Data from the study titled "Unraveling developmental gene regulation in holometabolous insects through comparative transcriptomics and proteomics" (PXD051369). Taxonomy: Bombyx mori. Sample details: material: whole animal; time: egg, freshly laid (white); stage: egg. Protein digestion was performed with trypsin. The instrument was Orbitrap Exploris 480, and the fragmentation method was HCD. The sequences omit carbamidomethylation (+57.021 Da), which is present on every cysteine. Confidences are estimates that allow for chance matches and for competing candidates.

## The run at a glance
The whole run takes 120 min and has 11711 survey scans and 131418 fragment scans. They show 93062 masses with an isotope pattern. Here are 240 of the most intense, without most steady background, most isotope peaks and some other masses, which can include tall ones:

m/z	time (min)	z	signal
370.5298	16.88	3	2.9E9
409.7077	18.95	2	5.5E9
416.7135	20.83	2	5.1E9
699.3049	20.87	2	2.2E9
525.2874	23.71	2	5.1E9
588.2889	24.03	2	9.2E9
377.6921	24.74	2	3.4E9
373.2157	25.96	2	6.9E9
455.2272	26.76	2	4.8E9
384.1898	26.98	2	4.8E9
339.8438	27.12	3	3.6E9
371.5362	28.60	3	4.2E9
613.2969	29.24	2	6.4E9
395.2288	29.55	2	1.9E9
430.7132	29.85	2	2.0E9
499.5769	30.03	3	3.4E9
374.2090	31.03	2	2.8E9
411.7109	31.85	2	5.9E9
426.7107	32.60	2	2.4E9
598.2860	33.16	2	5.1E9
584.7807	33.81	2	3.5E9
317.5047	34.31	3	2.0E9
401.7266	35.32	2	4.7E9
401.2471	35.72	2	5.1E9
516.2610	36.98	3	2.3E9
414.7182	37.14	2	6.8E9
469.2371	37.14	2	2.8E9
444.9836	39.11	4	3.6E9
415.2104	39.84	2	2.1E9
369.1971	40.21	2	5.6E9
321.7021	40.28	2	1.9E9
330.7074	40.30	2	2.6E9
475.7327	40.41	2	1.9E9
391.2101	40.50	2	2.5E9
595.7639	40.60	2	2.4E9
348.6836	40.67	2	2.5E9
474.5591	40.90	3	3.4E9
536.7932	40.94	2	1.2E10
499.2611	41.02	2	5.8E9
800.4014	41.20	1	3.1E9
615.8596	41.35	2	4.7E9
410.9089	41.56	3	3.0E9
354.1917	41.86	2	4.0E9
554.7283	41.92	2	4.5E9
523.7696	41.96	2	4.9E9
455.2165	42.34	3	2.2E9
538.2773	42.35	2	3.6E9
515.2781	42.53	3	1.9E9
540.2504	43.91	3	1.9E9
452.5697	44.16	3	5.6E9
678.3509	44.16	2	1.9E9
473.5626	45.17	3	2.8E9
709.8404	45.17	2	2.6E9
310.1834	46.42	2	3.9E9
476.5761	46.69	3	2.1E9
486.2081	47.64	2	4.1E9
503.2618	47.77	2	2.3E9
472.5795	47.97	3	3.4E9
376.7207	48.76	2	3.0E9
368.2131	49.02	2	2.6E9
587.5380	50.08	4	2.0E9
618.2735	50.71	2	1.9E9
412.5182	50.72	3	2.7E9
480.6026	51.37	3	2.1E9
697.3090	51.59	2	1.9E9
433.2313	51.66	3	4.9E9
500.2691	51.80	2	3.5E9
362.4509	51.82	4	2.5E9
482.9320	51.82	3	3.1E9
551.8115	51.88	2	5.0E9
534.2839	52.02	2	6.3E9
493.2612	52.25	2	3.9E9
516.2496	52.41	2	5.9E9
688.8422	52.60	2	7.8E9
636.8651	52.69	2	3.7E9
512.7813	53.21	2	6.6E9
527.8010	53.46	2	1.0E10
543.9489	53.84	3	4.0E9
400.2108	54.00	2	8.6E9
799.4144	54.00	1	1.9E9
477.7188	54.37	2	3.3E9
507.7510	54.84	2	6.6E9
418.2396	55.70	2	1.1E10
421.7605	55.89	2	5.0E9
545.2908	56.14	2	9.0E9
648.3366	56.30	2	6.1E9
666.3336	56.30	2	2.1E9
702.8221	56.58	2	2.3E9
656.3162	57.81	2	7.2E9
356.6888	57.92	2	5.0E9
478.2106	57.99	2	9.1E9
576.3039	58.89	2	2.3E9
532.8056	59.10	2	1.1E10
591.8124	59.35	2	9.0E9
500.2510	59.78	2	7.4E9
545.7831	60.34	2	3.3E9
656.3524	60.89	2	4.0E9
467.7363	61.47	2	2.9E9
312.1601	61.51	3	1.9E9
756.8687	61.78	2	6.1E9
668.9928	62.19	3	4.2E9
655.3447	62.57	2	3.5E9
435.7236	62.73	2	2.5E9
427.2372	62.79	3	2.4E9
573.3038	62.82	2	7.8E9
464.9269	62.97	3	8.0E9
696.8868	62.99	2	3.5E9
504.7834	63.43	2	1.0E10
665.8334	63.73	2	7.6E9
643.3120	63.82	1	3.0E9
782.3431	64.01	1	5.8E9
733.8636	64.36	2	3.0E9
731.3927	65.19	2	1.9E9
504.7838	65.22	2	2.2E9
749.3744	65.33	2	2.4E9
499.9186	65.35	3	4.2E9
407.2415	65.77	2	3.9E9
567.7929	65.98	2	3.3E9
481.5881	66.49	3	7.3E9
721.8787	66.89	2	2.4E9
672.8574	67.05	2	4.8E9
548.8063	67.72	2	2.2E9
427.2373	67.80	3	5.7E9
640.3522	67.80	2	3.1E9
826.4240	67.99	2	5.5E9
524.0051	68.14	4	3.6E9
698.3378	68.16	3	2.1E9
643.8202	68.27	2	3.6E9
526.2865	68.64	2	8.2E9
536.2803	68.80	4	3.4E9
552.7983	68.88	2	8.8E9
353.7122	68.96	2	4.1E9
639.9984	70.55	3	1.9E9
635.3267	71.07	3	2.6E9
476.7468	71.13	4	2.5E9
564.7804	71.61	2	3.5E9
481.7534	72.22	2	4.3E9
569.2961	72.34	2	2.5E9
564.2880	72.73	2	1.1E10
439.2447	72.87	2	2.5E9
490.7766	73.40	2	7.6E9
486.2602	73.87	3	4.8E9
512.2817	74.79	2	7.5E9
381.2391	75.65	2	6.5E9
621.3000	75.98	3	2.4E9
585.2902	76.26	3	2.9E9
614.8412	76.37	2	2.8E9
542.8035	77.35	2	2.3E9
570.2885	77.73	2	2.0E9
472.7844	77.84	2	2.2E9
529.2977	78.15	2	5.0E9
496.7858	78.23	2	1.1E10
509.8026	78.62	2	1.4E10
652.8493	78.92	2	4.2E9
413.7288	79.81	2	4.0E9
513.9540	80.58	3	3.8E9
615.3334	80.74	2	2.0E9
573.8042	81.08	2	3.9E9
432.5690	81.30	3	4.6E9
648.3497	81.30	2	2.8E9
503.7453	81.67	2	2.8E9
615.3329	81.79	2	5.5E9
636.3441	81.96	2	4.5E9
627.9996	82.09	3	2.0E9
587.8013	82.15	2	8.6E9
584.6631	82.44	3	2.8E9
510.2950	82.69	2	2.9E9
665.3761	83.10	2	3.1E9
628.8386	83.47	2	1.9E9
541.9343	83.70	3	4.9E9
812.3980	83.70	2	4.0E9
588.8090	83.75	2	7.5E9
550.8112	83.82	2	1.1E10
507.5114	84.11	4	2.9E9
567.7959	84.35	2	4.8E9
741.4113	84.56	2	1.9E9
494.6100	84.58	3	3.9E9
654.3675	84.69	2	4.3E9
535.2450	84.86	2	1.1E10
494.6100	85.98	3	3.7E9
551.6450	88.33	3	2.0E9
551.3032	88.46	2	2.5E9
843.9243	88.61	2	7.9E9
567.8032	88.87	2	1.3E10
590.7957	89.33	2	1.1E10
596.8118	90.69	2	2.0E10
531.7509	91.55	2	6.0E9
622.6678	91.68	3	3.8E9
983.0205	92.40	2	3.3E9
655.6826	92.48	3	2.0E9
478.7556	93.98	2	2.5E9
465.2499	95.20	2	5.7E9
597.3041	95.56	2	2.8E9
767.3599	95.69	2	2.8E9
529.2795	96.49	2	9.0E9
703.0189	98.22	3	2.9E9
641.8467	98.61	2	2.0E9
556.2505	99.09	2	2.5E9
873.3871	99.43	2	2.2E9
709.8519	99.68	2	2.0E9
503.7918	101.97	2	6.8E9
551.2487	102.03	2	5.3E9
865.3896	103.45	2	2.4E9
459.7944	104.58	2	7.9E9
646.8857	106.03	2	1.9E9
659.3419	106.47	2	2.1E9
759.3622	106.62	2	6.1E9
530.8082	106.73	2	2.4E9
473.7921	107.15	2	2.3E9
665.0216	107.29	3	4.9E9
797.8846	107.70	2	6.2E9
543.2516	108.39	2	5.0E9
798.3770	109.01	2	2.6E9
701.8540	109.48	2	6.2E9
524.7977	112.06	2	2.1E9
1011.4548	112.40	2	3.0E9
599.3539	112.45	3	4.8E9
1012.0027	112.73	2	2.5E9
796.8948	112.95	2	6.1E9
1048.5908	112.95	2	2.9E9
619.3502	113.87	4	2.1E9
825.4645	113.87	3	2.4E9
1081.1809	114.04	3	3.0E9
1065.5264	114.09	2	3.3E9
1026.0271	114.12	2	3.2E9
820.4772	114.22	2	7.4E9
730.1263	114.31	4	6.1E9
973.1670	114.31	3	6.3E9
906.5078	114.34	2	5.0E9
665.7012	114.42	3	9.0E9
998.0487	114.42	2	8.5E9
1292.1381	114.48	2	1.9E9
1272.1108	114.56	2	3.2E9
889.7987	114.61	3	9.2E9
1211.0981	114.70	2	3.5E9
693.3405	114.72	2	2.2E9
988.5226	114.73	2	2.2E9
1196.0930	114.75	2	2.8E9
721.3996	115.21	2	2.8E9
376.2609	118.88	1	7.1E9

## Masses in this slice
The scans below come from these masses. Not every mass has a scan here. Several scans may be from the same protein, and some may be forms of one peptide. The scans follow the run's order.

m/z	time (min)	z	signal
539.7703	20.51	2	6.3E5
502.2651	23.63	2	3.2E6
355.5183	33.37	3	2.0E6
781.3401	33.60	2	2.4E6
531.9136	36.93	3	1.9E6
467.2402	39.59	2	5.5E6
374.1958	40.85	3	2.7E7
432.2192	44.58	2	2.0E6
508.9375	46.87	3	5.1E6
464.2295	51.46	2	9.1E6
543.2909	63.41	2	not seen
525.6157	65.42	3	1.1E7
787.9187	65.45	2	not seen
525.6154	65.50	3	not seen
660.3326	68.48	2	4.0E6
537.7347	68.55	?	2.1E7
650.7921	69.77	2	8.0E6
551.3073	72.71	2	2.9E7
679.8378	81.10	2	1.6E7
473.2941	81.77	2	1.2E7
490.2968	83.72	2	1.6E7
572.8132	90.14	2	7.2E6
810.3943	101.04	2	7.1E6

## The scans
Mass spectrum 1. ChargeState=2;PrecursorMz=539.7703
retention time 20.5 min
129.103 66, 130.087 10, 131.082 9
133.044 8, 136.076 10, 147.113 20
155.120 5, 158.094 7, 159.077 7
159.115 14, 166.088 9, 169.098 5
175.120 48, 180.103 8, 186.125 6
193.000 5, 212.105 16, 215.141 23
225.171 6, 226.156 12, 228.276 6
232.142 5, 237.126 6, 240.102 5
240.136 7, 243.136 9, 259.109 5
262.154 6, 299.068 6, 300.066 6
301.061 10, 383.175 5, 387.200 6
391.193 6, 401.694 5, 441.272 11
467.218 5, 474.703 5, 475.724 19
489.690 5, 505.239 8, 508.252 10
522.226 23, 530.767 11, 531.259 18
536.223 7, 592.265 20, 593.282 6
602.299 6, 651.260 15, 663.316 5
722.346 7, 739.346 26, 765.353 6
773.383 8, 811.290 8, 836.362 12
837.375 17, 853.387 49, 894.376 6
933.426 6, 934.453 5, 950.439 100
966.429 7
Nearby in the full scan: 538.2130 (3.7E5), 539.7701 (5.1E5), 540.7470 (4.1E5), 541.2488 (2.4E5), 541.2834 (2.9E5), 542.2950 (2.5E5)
Peak labels: 950.439: y8+, 853.387: y7+, 175.120: y1+, 739.346: y6+, 592.265: y5+, 475.724: y8++, 531.259: precursor-NH3++, 212.105: PN internal, 226.156: b2+, 836.362: y7-NH3+, 530.767: precursor-H2O++, 505.239: y4+, 158.094: y1-NH3+, 391.193: y3+
Top candidate: KPNFSNSER
Estimated probability: 99%
Not ruled out: none

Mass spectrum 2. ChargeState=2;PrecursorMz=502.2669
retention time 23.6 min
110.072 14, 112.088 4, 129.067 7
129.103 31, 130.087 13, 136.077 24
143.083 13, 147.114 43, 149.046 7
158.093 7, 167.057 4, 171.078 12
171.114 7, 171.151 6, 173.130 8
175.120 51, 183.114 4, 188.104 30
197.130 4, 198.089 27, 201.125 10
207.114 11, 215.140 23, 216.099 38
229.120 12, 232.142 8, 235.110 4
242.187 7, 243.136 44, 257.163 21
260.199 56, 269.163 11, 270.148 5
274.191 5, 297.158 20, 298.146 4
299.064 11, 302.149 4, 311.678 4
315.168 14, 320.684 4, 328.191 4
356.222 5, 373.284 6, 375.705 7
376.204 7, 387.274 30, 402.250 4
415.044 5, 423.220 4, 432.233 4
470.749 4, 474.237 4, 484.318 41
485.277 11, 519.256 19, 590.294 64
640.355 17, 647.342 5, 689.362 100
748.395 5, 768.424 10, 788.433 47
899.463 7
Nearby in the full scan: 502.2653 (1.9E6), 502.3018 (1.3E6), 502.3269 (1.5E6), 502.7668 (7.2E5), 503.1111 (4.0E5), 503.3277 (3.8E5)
Peak labels: 689.362: y6+, 590.294: y5+, 175.120: y1+, 788.433: y7+, 216.099: b2+, 188.104: a2+, 198.089: b2-H2O+, 297.158: b3-H2O+, 519.256: y4+, 315.168: b3+, 485.277: b5+, 201.125: TV internal, 173.130: TV-CO internal, 158.093: y1-NH3+, 171.114: VA internal, 183.114: TV-H2O internal, 112.088: immonium R-NH3
Top candidate: NTVVASQER
Estimated probability: 98%
Not ruled out: none

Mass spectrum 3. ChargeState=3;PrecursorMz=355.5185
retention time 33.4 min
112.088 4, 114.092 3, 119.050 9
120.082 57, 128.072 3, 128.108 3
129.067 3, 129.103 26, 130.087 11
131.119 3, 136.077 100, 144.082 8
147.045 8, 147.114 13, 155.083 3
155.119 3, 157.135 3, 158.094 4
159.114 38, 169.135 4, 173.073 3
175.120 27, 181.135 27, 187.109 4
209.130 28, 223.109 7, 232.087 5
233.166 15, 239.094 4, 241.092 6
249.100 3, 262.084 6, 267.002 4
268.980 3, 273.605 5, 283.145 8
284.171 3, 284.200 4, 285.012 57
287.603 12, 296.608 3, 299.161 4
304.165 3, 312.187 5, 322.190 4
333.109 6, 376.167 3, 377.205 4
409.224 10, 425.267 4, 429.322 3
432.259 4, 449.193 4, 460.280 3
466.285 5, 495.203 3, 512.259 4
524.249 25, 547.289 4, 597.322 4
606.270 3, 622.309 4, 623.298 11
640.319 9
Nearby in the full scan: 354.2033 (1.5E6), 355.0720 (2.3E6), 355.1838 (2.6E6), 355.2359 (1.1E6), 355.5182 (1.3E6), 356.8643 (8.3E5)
Peak labels: 136.077: immonium Y, 120.082: immonium F, 129.103: y1-H2O+, 147.114: y1+, 623.298: y5-NH3+, 130.087: y1-NH3+, 640.319: y5+, 283.145: a2+, 512.259: y4+, 377.205: y6++, 284.171: y2+
Top candidate: YFIQNNHK picked at isotope +1
Estimated probability: 80%
Not ruled out: anything else (20%)

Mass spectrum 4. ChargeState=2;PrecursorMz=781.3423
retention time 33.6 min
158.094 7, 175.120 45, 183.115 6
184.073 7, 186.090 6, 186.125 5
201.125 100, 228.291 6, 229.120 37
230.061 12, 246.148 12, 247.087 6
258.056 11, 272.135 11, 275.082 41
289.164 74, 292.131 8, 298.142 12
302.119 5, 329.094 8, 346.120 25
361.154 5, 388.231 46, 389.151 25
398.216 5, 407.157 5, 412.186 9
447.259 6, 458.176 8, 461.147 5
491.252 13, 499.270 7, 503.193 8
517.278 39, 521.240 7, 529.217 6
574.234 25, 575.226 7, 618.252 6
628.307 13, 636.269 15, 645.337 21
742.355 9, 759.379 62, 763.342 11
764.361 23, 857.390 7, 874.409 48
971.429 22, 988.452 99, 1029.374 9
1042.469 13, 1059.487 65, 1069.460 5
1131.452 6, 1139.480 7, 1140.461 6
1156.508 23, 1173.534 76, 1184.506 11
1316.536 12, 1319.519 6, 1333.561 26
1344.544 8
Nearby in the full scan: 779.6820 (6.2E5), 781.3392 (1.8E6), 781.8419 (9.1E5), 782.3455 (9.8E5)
Peak labels: 201.125: a2+, 988.452: y8+, 1173.534: y10+, 289.164: y2+, 1059.487: y9+, 759.379: y6+, 874.409: y7+, 388.231: y3+, 175.120: y1+, 275.082: CN internal, 517.278: y4+, 229.120: b2+, 1333.561: y11+, 346.120: CNA internal, 389.151: b3+, 574.234: b5+, 1156.508: y10-NH3+, 971.429: y8-NH3+, 645.337: y5+, 628.307: y5-NH3+, 1042.469: y9-NH3+, 1316.536: y11-NH3+, 272.135: y2-NH3+, 742.355: y6-NH3+, 503.193: b4+, 499.270: y4-H2O+, 158.094: y1-NH3+, 521.240: y9-H2O++, 186.090: NA internal, 247.087: CN-CO internal, 361.154: a3+
Top candidate: DLCNANDNQEVNR
Estimated probability: 99%
Not ruled out: none

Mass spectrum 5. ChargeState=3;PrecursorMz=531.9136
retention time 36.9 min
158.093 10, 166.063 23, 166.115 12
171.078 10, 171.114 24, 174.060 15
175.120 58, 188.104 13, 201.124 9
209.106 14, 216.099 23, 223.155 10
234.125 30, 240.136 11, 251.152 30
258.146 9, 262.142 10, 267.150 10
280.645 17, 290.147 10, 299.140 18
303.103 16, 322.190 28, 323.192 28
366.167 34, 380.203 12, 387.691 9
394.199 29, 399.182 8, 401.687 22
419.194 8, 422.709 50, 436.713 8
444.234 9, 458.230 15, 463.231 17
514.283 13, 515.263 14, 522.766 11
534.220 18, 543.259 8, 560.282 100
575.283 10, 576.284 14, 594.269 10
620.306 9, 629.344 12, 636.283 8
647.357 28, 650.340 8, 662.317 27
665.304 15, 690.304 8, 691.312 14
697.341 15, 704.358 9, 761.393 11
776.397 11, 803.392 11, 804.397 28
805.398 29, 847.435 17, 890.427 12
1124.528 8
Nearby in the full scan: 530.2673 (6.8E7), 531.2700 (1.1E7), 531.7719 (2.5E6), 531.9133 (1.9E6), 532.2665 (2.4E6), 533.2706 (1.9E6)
Peak labels: 560.282: y5+, 175.120: y1+, 234.125: a2+, 299.140: PSN internal, 280.645: y5++, 463.231: y4+, 697.341: y6+, 158.093: y1-NH3+, 543.259: y5-NH3+, 1124.528: y9+, 399.182: b3+
Top candidate: NFHATYYHPSNSR
Estimated probability: 99%
Not ruled out: none

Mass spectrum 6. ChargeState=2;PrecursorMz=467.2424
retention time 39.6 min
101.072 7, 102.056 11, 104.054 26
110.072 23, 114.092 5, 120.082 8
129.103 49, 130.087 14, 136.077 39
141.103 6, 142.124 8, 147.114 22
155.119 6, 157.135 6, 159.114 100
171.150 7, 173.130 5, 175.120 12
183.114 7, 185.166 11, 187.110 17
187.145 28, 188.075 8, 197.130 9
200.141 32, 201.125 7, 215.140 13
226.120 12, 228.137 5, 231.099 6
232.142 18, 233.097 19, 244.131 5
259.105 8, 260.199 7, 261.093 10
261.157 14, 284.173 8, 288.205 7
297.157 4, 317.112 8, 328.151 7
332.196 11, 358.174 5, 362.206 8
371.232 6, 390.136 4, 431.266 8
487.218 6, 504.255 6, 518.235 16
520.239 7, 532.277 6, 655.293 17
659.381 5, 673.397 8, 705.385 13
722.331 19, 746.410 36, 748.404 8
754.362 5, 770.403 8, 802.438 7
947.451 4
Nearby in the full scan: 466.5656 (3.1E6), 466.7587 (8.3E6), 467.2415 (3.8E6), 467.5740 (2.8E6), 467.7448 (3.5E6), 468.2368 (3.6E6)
Peak labels: 129.103: y1-H2O+, 104.054: immonium M, 147.114: y1+, 233.097: a2+, 261.157: y2+, 130.087: y1-NH3+, 332.196: y3+, 102.056: immonium E, 261.093: b2+, 431.266: y4+, 673.397: y6+, 802.438: y7+, 244.131: y2-NH3+, 390.136: b3+
Top candidate: MEEIVANK
Estimated probability: 99%
Not ruled out: none

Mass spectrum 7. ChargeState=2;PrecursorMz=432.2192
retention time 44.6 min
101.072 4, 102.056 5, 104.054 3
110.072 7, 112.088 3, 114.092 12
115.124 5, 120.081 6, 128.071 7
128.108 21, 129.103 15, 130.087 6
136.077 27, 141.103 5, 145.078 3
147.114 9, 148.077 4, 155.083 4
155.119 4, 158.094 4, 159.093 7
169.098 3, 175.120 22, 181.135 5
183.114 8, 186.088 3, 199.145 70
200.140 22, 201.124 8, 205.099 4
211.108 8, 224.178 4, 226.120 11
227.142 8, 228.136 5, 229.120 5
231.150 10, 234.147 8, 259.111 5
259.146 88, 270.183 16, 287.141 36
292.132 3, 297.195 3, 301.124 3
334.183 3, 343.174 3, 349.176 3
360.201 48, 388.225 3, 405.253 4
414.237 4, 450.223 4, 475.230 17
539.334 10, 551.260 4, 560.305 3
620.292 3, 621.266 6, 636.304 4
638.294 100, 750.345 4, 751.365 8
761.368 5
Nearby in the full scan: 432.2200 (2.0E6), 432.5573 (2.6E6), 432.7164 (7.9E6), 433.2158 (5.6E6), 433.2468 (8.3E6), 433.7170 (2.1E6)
Peak labels: 200.140: a2+, 129.103: y1-H2O+, 147.114: y1+, 234.147: y2+, 211.108: b2-NH3+, 159.093: immonium W, 130.087: y1-NH3+, 228.136: b2+, 450.223: y4+, 750.345: y6+, 636.304: y5+, 349.176: y3+
Top candidate: INWTDSK
Estimated probability: 90%
Not ruled out: none

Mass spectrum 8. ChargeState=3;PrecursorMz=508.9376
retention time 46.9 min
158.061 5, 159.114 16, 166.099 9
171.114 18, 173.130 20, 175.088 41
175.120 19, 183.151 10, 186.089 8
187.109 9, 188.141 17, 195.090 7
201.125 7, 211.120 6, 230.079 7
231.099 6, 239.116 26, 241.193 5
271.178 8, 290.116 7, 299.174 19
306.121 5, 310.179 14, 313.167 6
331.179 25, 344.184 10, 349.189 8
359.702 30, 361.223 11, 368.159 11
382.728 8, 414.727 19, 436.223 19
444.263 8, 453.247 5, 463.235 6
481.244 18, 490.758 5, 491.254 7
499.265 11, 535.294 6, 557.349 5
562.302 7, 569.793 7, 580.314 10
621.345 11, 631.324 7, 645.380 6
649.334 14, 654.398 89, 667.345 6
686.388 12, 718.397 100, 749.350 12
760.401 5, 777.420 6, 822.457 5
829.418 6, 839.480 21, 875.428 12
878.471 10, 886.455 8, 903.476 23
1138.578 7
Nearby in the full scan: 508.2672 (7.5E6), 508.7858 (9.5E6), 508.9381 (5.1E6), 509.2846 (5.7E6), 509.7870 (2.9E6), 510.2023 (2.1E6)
Peak labels: 159.114: a2+, 310.179: y2+, 187.109: b2+, 569.793: y10++, 1138.578: y10+, 490.758: y8++
Top candidate: VSSLSANDKEAIYK
Estimated probability: 90%
Not ruled out: none

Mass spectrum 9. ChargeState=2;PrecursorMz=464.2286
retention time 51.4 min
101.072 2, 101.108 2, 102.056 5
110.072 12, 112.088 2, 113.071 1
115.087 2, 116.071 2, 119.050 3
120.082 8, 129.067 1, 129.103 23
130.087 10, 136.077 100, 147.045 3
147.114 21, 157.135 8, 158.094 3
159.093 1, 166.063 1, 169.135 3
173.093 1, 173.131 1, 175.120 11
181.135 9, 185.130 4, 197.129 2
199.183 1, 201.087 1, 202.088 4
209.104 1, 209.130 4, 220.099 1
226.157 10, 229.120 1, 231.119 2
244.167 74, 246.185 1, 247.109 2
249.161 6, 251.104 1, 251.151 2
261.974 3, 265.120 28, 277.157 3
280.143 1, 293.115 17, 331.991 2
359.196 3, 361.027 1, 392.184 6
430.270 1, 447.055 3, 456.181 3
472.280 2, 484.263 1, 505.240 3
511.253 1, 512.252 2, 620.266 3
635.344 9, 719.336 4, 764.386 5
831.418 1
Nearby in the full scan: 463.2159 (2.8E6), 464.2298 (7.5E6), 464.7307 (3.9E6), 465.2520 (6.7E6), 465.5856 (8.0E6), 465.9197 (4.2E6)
Peak labels: 136.077: immonium Y, 244.167: y2+, 265.120: a2+, 129.103: y1-H2O+, 147.114: y1+, 293.115: b2+, 226.157: y2-H2O+, 130.087: y1-NH3+, 635.344: y5+, 249.161: YL-CO internal, 392.184: YLD internal, 102.056: immonium E, 764.386: y6+, 277.157: YL internal, 456.181: b3+, 359.196: y3+, 101.108: immonium K, 472.280: y4+, 229.120: LD internal
Top candidate: YEYLDPK
Estimated probability: 99%
Not ruled out: none

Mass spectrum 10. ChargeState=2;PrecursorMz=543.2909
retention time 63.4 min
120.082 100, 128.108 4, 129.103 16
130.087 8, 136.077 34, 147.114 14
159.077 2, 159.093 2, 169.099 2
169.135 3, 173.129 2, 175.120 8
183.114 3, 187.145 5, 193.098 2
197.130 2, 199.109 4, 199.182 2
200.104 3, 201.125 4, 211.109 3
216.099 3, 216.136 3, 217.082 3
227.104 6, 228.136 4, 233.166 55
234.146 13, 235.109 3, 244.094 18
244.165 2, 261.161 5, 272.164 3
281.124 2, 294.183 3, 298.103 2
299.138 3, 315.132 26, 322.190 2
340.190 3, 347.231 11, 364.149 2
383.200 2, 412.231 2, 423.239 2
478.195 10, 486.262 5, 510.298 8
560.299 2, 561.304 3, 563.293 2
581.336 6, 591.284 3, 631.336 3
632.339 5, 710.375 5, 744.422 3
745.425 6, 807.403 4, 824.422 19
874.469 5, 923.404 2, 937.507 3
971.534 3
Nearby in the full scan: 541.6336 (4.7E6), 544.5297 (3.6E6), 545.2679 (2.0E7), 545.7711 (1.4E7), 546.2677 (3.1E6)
Peak labels: 120.082: immonium F, 233.166: a2+, 136.077: immonium Y, 315.132: NEA internal, 824.422: y7+, 244.094: NE internal, 129.103: y1-H2O+, 147.114: y1+, 234.146: y2+, 347.231: y3+, 478.195: NEAY internal, 130.087: y1-NH3+, 510.298: y4+, 581.336: y5+, 261.161: b2+, 710.375: y6+, 201.125: LS internal, 807.403: y7-NH3+, 228.136: IN internal, 235.109: AY internal, 183.114: LS-H2O internal, 216.099: NE-CO internal, 216.136: y2-H2O+, 937.507: y8+, 173.129: LS-CO internal
Top candidate: FINEAYLSK picked at isotope +1
Estimated probability: 99%
Not ruled out: none

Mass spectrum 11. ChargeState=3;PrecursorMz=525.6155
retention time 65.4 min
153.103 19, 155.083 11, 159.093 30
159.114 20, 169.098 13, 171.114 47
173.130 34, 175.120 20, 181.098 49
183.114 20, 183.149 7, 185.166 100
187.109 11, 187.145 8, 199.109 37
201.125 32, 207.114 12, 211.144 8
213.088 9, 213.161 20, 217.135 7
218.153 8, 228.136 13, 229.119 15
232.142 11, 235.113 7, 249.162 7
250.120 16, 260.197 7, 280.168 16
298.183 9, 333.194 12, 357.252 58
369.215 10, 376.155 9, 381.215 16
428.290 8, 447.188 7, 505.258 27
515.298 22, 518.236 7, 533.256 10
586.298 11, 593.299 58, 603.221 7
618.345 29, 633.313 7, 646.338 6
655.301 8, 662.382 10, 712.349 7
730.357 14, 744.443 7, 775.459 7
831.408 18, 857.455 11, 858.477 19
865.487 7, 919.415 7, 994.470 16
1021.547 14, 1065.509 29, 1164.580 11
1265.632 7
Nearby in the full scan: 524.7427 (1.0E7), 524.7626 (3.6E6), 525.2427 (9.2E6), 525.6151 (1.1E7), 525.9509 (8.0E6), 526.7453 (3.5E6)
Peak labels: 185.166: a2+, 593.299: y5+, 201.125: y2-NH3+, 1065.509: y9+, 213.161: b2+, 831.408: y7+, 994.470: y8+, 381.215: y3+, 730.357: y6+, 1164.580: y10+, 533.256: y9++, 369.215: PTVA internal, 376.155: PDY internal, 218.153: y2+, 712.349: y6-H2O+, 633.313: y11++, 744.443: b7+, 1265.632: y11+, 447.188: PDYA internal
Top candidate: VIPTVAYTHPDYAK
Estimated probability: 99%
Not ruled out: none

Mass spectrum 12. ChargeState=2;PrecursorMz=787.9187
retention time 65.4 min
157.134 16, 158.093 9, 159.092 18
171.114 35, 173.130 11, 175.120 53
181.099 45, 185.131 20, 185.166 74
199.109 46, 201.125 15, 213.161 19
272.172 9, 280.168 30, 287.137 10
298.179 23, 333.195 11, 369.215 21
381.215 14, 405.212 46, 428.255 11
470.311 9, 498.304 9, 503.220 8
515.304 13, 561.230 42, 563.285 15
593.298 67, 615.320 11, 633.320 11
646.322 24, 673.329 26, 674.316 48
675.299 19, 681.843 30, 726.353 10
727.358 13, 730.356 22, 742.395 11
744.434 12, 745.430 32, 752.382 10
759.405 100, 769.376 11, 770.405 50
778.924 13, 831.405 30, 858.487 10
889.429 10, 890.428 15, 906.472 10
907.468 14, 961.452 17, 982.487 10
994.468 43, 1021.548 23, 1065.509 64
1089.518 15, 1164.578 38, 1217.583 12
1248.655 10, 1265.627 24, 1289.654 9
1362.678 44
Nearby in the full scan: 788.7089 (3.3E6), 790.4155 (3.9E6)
The same neutral mass as scan 11, in a different charge state and at about the same time. The peaks in common include scan 11's y5+, y6+, y7+, y8+, y9+, y10+, y11+ and y11++.
Peak labels: 185.166: a2+, 593.298: y5+, 1065.509: y9+, 1362.678: y12+, 994.468: y8+, 1164.578: y10+, 280.168: PTV-H2O internal, 831.405: y7+, 681.843: y12++, 673.329: y12-NH3++, 1265.627: y11+, 298.179: PTV internal, 730.356: y6+, 369.215: PTVA internal, 213.161: b2+, 201.125: y2-NH3+, 381.215: y3+, 744.434: b7+, 633.320: y11++
Top candidate: VIPTVAYTHPDYAK
Estimated probability: 99%
Not ruled out: none

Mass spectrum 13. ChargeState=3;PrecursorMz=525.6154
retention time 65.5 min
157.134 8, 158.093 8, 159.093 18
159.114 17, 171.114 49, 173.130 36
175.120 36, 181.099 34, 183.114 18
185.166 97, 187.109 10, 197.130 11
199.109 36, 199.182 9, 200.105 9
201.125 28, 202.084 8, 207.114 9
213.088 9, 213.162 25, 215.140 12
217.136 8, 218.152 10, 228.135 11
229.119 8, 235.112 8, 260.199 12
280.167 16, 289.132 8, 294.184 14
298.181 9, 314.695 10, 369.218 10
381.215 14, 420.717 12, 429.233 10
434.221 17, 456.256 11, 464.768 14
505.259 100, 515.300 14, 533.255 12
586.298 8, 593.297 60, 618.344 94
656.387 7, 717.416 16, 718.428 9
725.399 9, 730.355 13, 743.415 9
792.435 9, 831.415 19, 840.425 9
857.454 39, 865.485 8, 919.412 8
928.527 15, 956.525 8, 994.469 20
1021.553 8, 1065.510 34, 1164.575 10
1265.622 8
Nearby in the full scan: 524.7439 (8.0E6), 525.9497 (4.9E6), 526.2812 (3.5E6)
The same precursor as scan 11 and at about the same time. Shared peaks include scan 11's y5+, y6+, y7+, y8+, y9+, y9++, y10+ and y11+.
Peak labels: 185.166: a2+, 593.297: y5+, 1065.510: y9+, 201.125: y2-NH3+, 213.162: b2+, 994.469: y8+, 831.415: y7+, 381.215: y3+, 730.355: y6+, 533.255: y9++, 218.152: y2+, 1164.575: y10+, 369.218: PTVA internal, 1265.622: y11+
Top candidate: VIPTVAYTHPDYAK
Estimated probability: 99%
Not ruled out: none
Probable co-eluting peptide: KREELSNVLAQMR (3+, m/z 525.29): 175.120: y1+, 434.221: y3+, 505.259: y4+, 618.344: y5+, 717.416: y6+, 857.454: b7+, 956.525: b8+

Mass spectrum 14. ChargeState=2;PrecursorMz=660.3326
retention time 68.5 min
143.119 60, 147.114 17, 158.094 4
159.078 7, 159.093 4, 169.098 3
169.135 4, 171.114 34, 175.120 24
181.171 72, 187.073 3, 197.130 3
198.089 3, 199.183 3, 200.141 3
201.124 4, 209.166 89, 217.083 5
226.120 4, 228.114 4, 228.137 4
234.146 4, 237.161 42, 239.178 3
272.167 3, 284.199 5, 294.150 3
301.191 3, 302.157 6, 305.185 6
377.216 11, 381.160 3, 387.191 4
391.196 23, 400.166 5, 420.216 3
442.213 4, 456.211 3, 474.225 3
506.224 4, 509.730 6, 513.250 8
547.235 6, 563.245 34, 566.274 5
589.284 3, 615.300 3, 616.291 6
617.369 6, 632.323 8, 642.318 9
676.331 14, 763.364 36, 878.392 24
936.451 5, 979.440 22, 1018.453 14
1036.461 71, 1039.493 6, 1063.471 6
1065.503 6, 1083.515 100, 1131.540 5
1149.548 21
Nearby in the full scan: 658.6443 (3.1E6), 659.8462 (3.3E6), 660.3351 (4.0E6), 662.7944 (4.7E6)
Peak labels: 1036.461: y10+, 143.119: a2+, 763.364: y7+, 171.114: b2+, 563.245: y5+, 175.120: y1+, 878.392: y8+, 391.196: y3+, 979.440: y9+, 1149.548: y11+, 676.331: y6+, 1018.453: y10-H2O+, 159.078: GT internal, 509.730: y10-H2O++, 217.083: TD internal, 1131.540: y11-H2O+, 284.199: b3+, 566.274: y11-H2O++, 201.124: SL internal, 158.094: y1-NH3+, 387.191: LGTD internal, 506.224: y4+
Top candidate: GILGTDSLGDSER
Estimated probability: 99%
Not ruled out: none

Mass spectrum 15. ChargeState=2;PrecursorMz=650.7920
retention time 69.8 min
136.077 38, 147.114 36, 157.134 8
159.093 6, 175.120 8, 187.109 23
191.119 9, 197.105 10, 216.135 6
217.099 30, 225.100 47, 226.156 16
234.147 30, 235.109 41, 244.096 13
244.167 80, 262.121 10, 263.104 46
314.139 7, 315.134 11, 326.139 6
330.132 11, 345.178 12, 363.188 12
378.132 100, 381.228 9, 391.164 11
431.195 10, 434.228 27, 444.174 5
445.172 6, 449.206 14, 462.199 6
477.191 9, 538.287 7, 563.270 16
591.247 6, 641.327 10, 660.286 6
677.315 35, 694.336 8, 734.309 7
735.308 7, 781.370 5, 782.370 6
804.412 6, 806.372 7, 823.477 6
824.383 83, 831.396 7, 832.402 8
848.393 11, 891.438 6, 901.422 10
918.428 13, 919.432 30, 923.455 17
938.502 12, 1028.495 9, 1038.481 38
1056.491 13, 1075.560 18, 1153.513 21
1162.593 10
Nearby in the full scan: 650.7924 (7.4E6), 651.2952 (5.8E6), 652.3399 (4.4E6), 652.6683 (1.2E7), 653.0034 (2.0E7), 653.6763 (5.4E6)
Peak labels: 378.132: b3+, 824.383: y7+, 263.104: b2+, 235.109: a2+, 1038.481: y9+, 147.114: y1+, 677.315: y6+, 234.147: y2+, 434.228: y4+, 1153.513: y10+, 923.455: y8+, 563.270: y5+, 244.096: NE internal, 363.188: y3+, 345.178: y3-H2O+, 330.132: DDV internal, 391.164: FNE internal, 315.134: NEA internal, 262.121: FN internal, 806.372: y7-H2O+, 462.199: FNEA internal, 660.286: y6-NH3+, 216.135: y2-H2O+, 444.174: NEAE internal
Top candidate: FDDVFNEAESK
Estimated probability: 99%
Not ruled out: none

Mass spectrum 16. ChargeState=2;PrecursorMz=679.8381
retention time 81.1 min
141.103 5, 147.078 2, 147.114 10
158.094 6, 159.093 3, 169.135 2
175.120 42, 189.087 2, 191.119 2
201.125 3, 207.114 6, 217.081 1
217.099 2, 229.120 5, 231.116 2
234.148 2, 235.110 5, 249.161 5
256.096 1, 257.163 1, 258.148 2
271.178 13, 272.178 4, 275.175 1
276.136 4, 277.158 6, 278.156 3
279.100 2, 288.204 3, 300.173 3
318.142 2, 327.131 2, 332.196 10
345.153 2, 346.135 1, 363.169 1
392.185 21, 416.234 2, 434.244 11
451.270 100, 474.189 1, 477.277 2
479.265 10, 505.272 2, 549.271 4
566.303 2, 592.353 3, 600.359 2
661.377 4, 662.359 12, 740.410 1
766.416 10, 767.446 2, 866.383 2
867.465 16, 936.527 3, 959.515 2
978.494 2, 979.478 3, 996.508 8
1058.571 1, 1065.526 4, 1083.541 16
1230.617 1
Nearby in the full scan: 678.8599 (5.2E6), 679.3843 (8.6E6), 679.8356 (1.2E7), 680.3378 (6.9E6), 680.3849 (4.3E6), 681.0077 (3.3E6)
Peak labels: 867.465: y8+, 1083.541: y10+, 662.359: y6-NH3+, 147.114: y1+, 766.416: y7+, 332.196: y3+, 479.265: y4+, 996.508: y9+, 276.136: b3+, 661.377: y6-H2O+, 1065.526: y10-H2O+, 592.353: y5+, 979.478: y9-NH3+, 258.148: y2-NH3+, 978.494: y9-H2O+, 363.169: b4+, 257.163: y2-H2O+, 1230.617: y11+, 275.175: y2+
Top candidate: GAFSETSSLFGQK
Estimated probability: 99%
Not ruled out: none

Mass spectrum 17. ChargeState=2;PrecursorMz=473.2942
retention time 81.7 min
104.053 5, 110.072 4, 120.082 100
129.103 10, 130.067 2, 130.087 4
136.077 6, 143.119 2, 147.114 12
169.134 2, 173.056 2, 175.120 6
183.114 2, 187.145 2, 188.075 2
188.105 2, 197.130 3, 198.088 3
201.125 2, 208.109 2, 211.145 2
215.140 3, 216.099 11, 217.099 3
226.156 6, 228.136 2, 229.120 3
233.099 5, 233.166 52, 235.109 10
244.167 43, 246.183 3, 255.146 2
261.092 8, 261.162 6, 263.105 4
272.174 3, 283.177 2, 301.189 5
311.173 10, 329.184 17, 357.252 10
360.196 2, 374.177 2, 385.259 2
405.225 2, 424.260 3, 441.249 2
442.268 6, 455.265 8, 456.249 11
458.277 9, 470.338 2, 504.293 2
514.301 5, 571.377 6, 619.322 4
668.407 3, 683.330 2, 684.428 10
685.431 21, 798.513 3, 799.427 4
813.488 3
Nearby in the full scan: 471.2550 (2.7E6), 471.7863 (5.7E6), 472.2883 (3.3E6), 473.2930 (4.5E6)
Peak labels: 120.082: immonium F, 233.166: a2+, 244.167: y2+, 685.431: y6+, 329.184: INT internal, 147.114: y1+, 216.099: NT internal, 357.252: y3+, 311.173: INT-H2O internal, 129.103: y1-H2O+, 442.268: INTI internal, 261.162: b2+, 226.156: y2-H2O+, 130.087: y1-NH3+, 215.140: TI internal, 198.088: NT-H2O internal, 668.407: y6-NH3+, 798.513: y7+, 197.130: TI-H2O internal, 228.136: IN internal, 470.338: y4+, 187.145: TI-CO internal, 188.105: NT-CO internal, 211.145: LP internal
Top candidate: FINTILPK
Estimated probability: 99%
Not ruled out: none

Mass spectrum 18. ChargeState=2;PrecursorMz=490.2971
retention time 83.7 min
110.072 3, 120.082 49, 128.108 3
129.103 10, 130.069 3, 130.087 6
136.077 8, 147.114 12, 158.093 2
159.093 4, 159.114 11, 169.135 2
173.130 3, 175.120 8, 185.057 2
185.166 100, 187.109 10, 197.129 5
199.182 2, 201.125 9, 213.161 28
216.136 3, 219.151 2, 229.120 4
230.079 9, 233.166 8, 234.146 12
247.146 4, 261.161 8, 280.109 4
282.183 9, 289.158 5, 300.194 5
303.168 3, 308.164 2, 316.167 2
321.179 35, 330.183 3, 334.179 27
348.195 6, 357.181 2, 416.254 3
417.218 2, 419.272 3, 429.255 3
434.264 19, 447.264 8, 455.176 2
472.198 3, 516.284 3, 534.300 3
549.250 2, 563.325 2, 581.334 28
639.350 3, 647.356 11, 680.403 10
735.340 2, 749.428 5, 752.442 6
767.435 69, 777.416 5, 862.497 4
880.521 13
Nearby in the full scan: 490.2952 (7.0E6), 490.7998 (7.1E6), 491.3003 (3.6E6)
Peak labels: 185.166: a2+, 767.435: y7+, 120.082: immonium F, 321.179: y3+, 581.334: y5+, 213.161: b2+, 334.179: SVF internal, 434.264: y4+, 880.521: y8+, 147.114: y1+, 234.146: y2+, 159.114: SV-CO internal, 187.109: SV internal, 129.103: y1-H2O+, 680.403: y6+, 282.183: b3-H2O+, 201.125: LS internal, 261.161: FL internal, 233.166: FL-CO internal, 447.264: LSVF internal, 130.087: y1-NH3+, 348.195: FLS internal, 300.194: b3+, 749.428: y7-H2O+, 247.146: VF internal, 303.168: y3-H2O+, 173.130: LS-CO internal, 330.183: FLS-H2O internal, 416.254: y4-H2O+, 216.136: y2-H2O+, 563.325: y5-H2O+, 219.151: VF-CO internal, 316.167: SVF-H2O internal
Top candidate: VLSVFLSSK
Estimated probability: 99%
Not ruled out: none

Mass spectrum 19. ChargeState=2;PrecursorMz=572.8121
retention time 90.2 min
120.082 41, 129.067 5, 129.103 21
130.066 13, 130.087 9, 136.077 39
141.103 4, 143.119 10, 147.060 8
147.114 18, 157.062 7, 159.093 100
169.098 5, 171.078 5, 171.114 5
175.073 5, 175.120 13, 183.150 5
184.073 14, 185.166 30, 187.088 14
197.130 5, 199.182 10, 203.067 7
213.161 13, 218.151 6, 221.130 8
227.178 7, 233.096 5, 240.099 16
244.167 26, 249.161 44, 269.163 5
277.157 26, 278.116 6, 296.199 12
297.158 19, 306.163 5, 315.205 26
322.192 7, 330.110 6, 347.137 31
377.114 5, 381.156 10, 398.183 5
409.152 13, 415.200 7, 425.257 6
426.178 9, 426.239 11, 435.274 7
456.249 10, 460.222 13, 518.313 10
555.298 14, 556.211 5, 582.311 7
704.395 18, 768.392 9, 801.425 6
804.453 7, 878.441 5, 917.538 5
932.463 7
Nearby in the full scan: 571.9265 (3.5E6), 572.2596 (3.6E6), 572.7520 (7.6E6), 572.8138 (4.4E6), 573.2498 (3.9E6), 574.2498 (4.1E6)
Peak labels: 185.166: a2+, 244.167: y2+, 129.103: y1-H2O+, 147.114: y1+, 213.161: b2+, 456.249: y4+, 130.087: y1-NH3+, 932.463: y8+, 801.425: y7+
Top candidate: LVMTMLPDPK
Estimated probability: 90%
Not ruled out: none

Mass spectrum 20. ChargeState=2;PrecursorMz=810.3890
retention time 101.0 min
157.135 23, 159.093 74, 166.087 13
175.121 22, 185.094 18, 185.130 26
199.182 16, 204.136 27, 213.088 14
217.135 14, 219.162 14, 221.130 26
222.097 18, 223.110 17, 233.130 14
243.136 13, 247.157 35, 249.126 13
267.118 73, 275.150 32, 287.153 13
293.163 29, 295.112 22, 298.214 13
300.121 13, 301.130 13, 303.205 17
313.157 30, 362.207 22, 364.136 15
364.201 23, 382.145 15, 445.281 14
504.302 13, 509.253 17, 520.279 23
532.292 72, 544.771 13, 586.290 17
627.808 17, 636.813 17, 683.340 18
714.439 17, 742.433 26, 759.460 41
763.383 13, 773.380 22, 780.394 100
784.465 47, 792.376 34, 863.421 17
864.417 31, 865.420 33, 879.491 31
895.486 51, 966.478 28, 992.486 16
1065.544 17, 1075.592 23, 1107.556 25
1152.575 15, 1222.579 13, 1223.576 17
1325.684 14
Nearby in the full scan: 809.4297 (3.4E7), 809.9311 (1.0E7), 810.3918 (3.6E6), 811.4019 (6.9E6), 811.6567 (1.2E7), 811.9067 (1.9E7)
Peak labels: 267.118: a2+, 784.465: y7+, 1075.592: y10+, 295.112: b2+, 364.136: b3-H2O+, 382.145: b3+, 1325.684: y12+, 445.281: y4+
Top candidate: MYSYGSFPLEANLK
Estimated probability: 55%
Not ruled out: anything else (45%)

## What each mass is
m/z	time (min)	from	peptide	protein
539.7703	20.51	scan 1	KPNFSNSER	Presequence protease, mitochondrial (A0A8R2R3P3)
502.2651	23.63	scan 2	NTVVASQER	Presequence protease, mitochondrial (A0A8R2R3P3)
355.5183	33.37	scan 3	YFIQNNHK picked at isotope +1 (uncertain)	Presequence protease, mitochondrial (A0A8R2R3P3), if the peptide is right
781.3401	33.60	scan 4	DLCNANDNQEVNR	Presequence protease, mitochondrial (A0A8R2R3P3)
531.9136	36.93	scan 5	NFHATYYHPSNSR	Presequence protease, mitochondrial (A0A8R2R3P3)
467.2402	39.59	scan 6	MEEIVANK	Presequence protease, mitochondrial (A0A8R2R3P3)
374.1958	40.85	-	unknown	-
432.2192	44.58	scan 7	INWTDSK	Presequence protease, mitochondrial (A0A8R2R3P3)
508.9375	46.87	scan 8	VSSLSANDKEAIYK	Presequence protease, mitochondrial (A0A8R2R3P3)
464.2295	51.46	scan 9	YEYLDPK	Presequence protease, mitochondrial (A0A8R2R3P3)
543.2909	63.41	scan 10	FINEAYLSK picked at isotope +1	Presequence protease, mitochondrial (A0A8R2R3P3)
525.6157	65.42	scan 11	VIPTVAYTHPDYAK	Presequence protease, mitochondrial (A0A8R2R3P3)
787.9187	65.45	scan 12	VIPTVAYTHPDYAK	Presequence protease, mitochondrial (A0A8R2R3P3)
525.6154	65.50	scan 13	VIPTVAYTHPDYAK	Presequence protease, mitochondrial (A0A8R2R3P3)
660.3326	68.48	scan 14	GILGTDSLGDSER	Presequence protease, mitochondrial (A0A8R2R3P3)
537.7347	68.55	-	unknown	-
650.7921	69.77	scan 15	FDDVFNEAESK	Presequence protease, mitochondrial (A0A8R2R3P3)
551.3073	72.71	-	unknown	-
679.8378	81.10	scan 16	GAFSETSSLFGQK	Presequence protease, mitochondrial (A0A8R2R3P3)
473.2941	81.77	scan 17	FINTILPK	Presequence protease, mitochondrial (A0A8R2R3P3)
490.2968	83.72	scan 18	VLSVFLSSK	Presequence protease, mitochondrial (A0A8R2R3P3)
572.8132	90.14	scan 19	LVMTMLPDPK	Presequence protease, mitochondrial (A0A8R2R3P3)
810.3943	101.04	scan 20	MYSYGSFPLEANLK (uncertain)	Presequence protease, mitochondrial (A0A8R2R3P3), if the peptide is right

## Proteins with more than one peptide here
- Scans 1, 2, 4, 5, 6, 7, 8, 9, 10, 11, 12, 13, 14, 15, 16, 17, 18 and 19: 16 peptides of Presequence protease, mitochondrial (A0A8R2R3P3). These scans cover residues 206-226, 250-262, 277-301, 498-518, 524-537, 560-567, 597-609, 687-695, 798-817, 840-853 and 856-864 of its 1016 residues. Scans 3 and 20 may belong here too.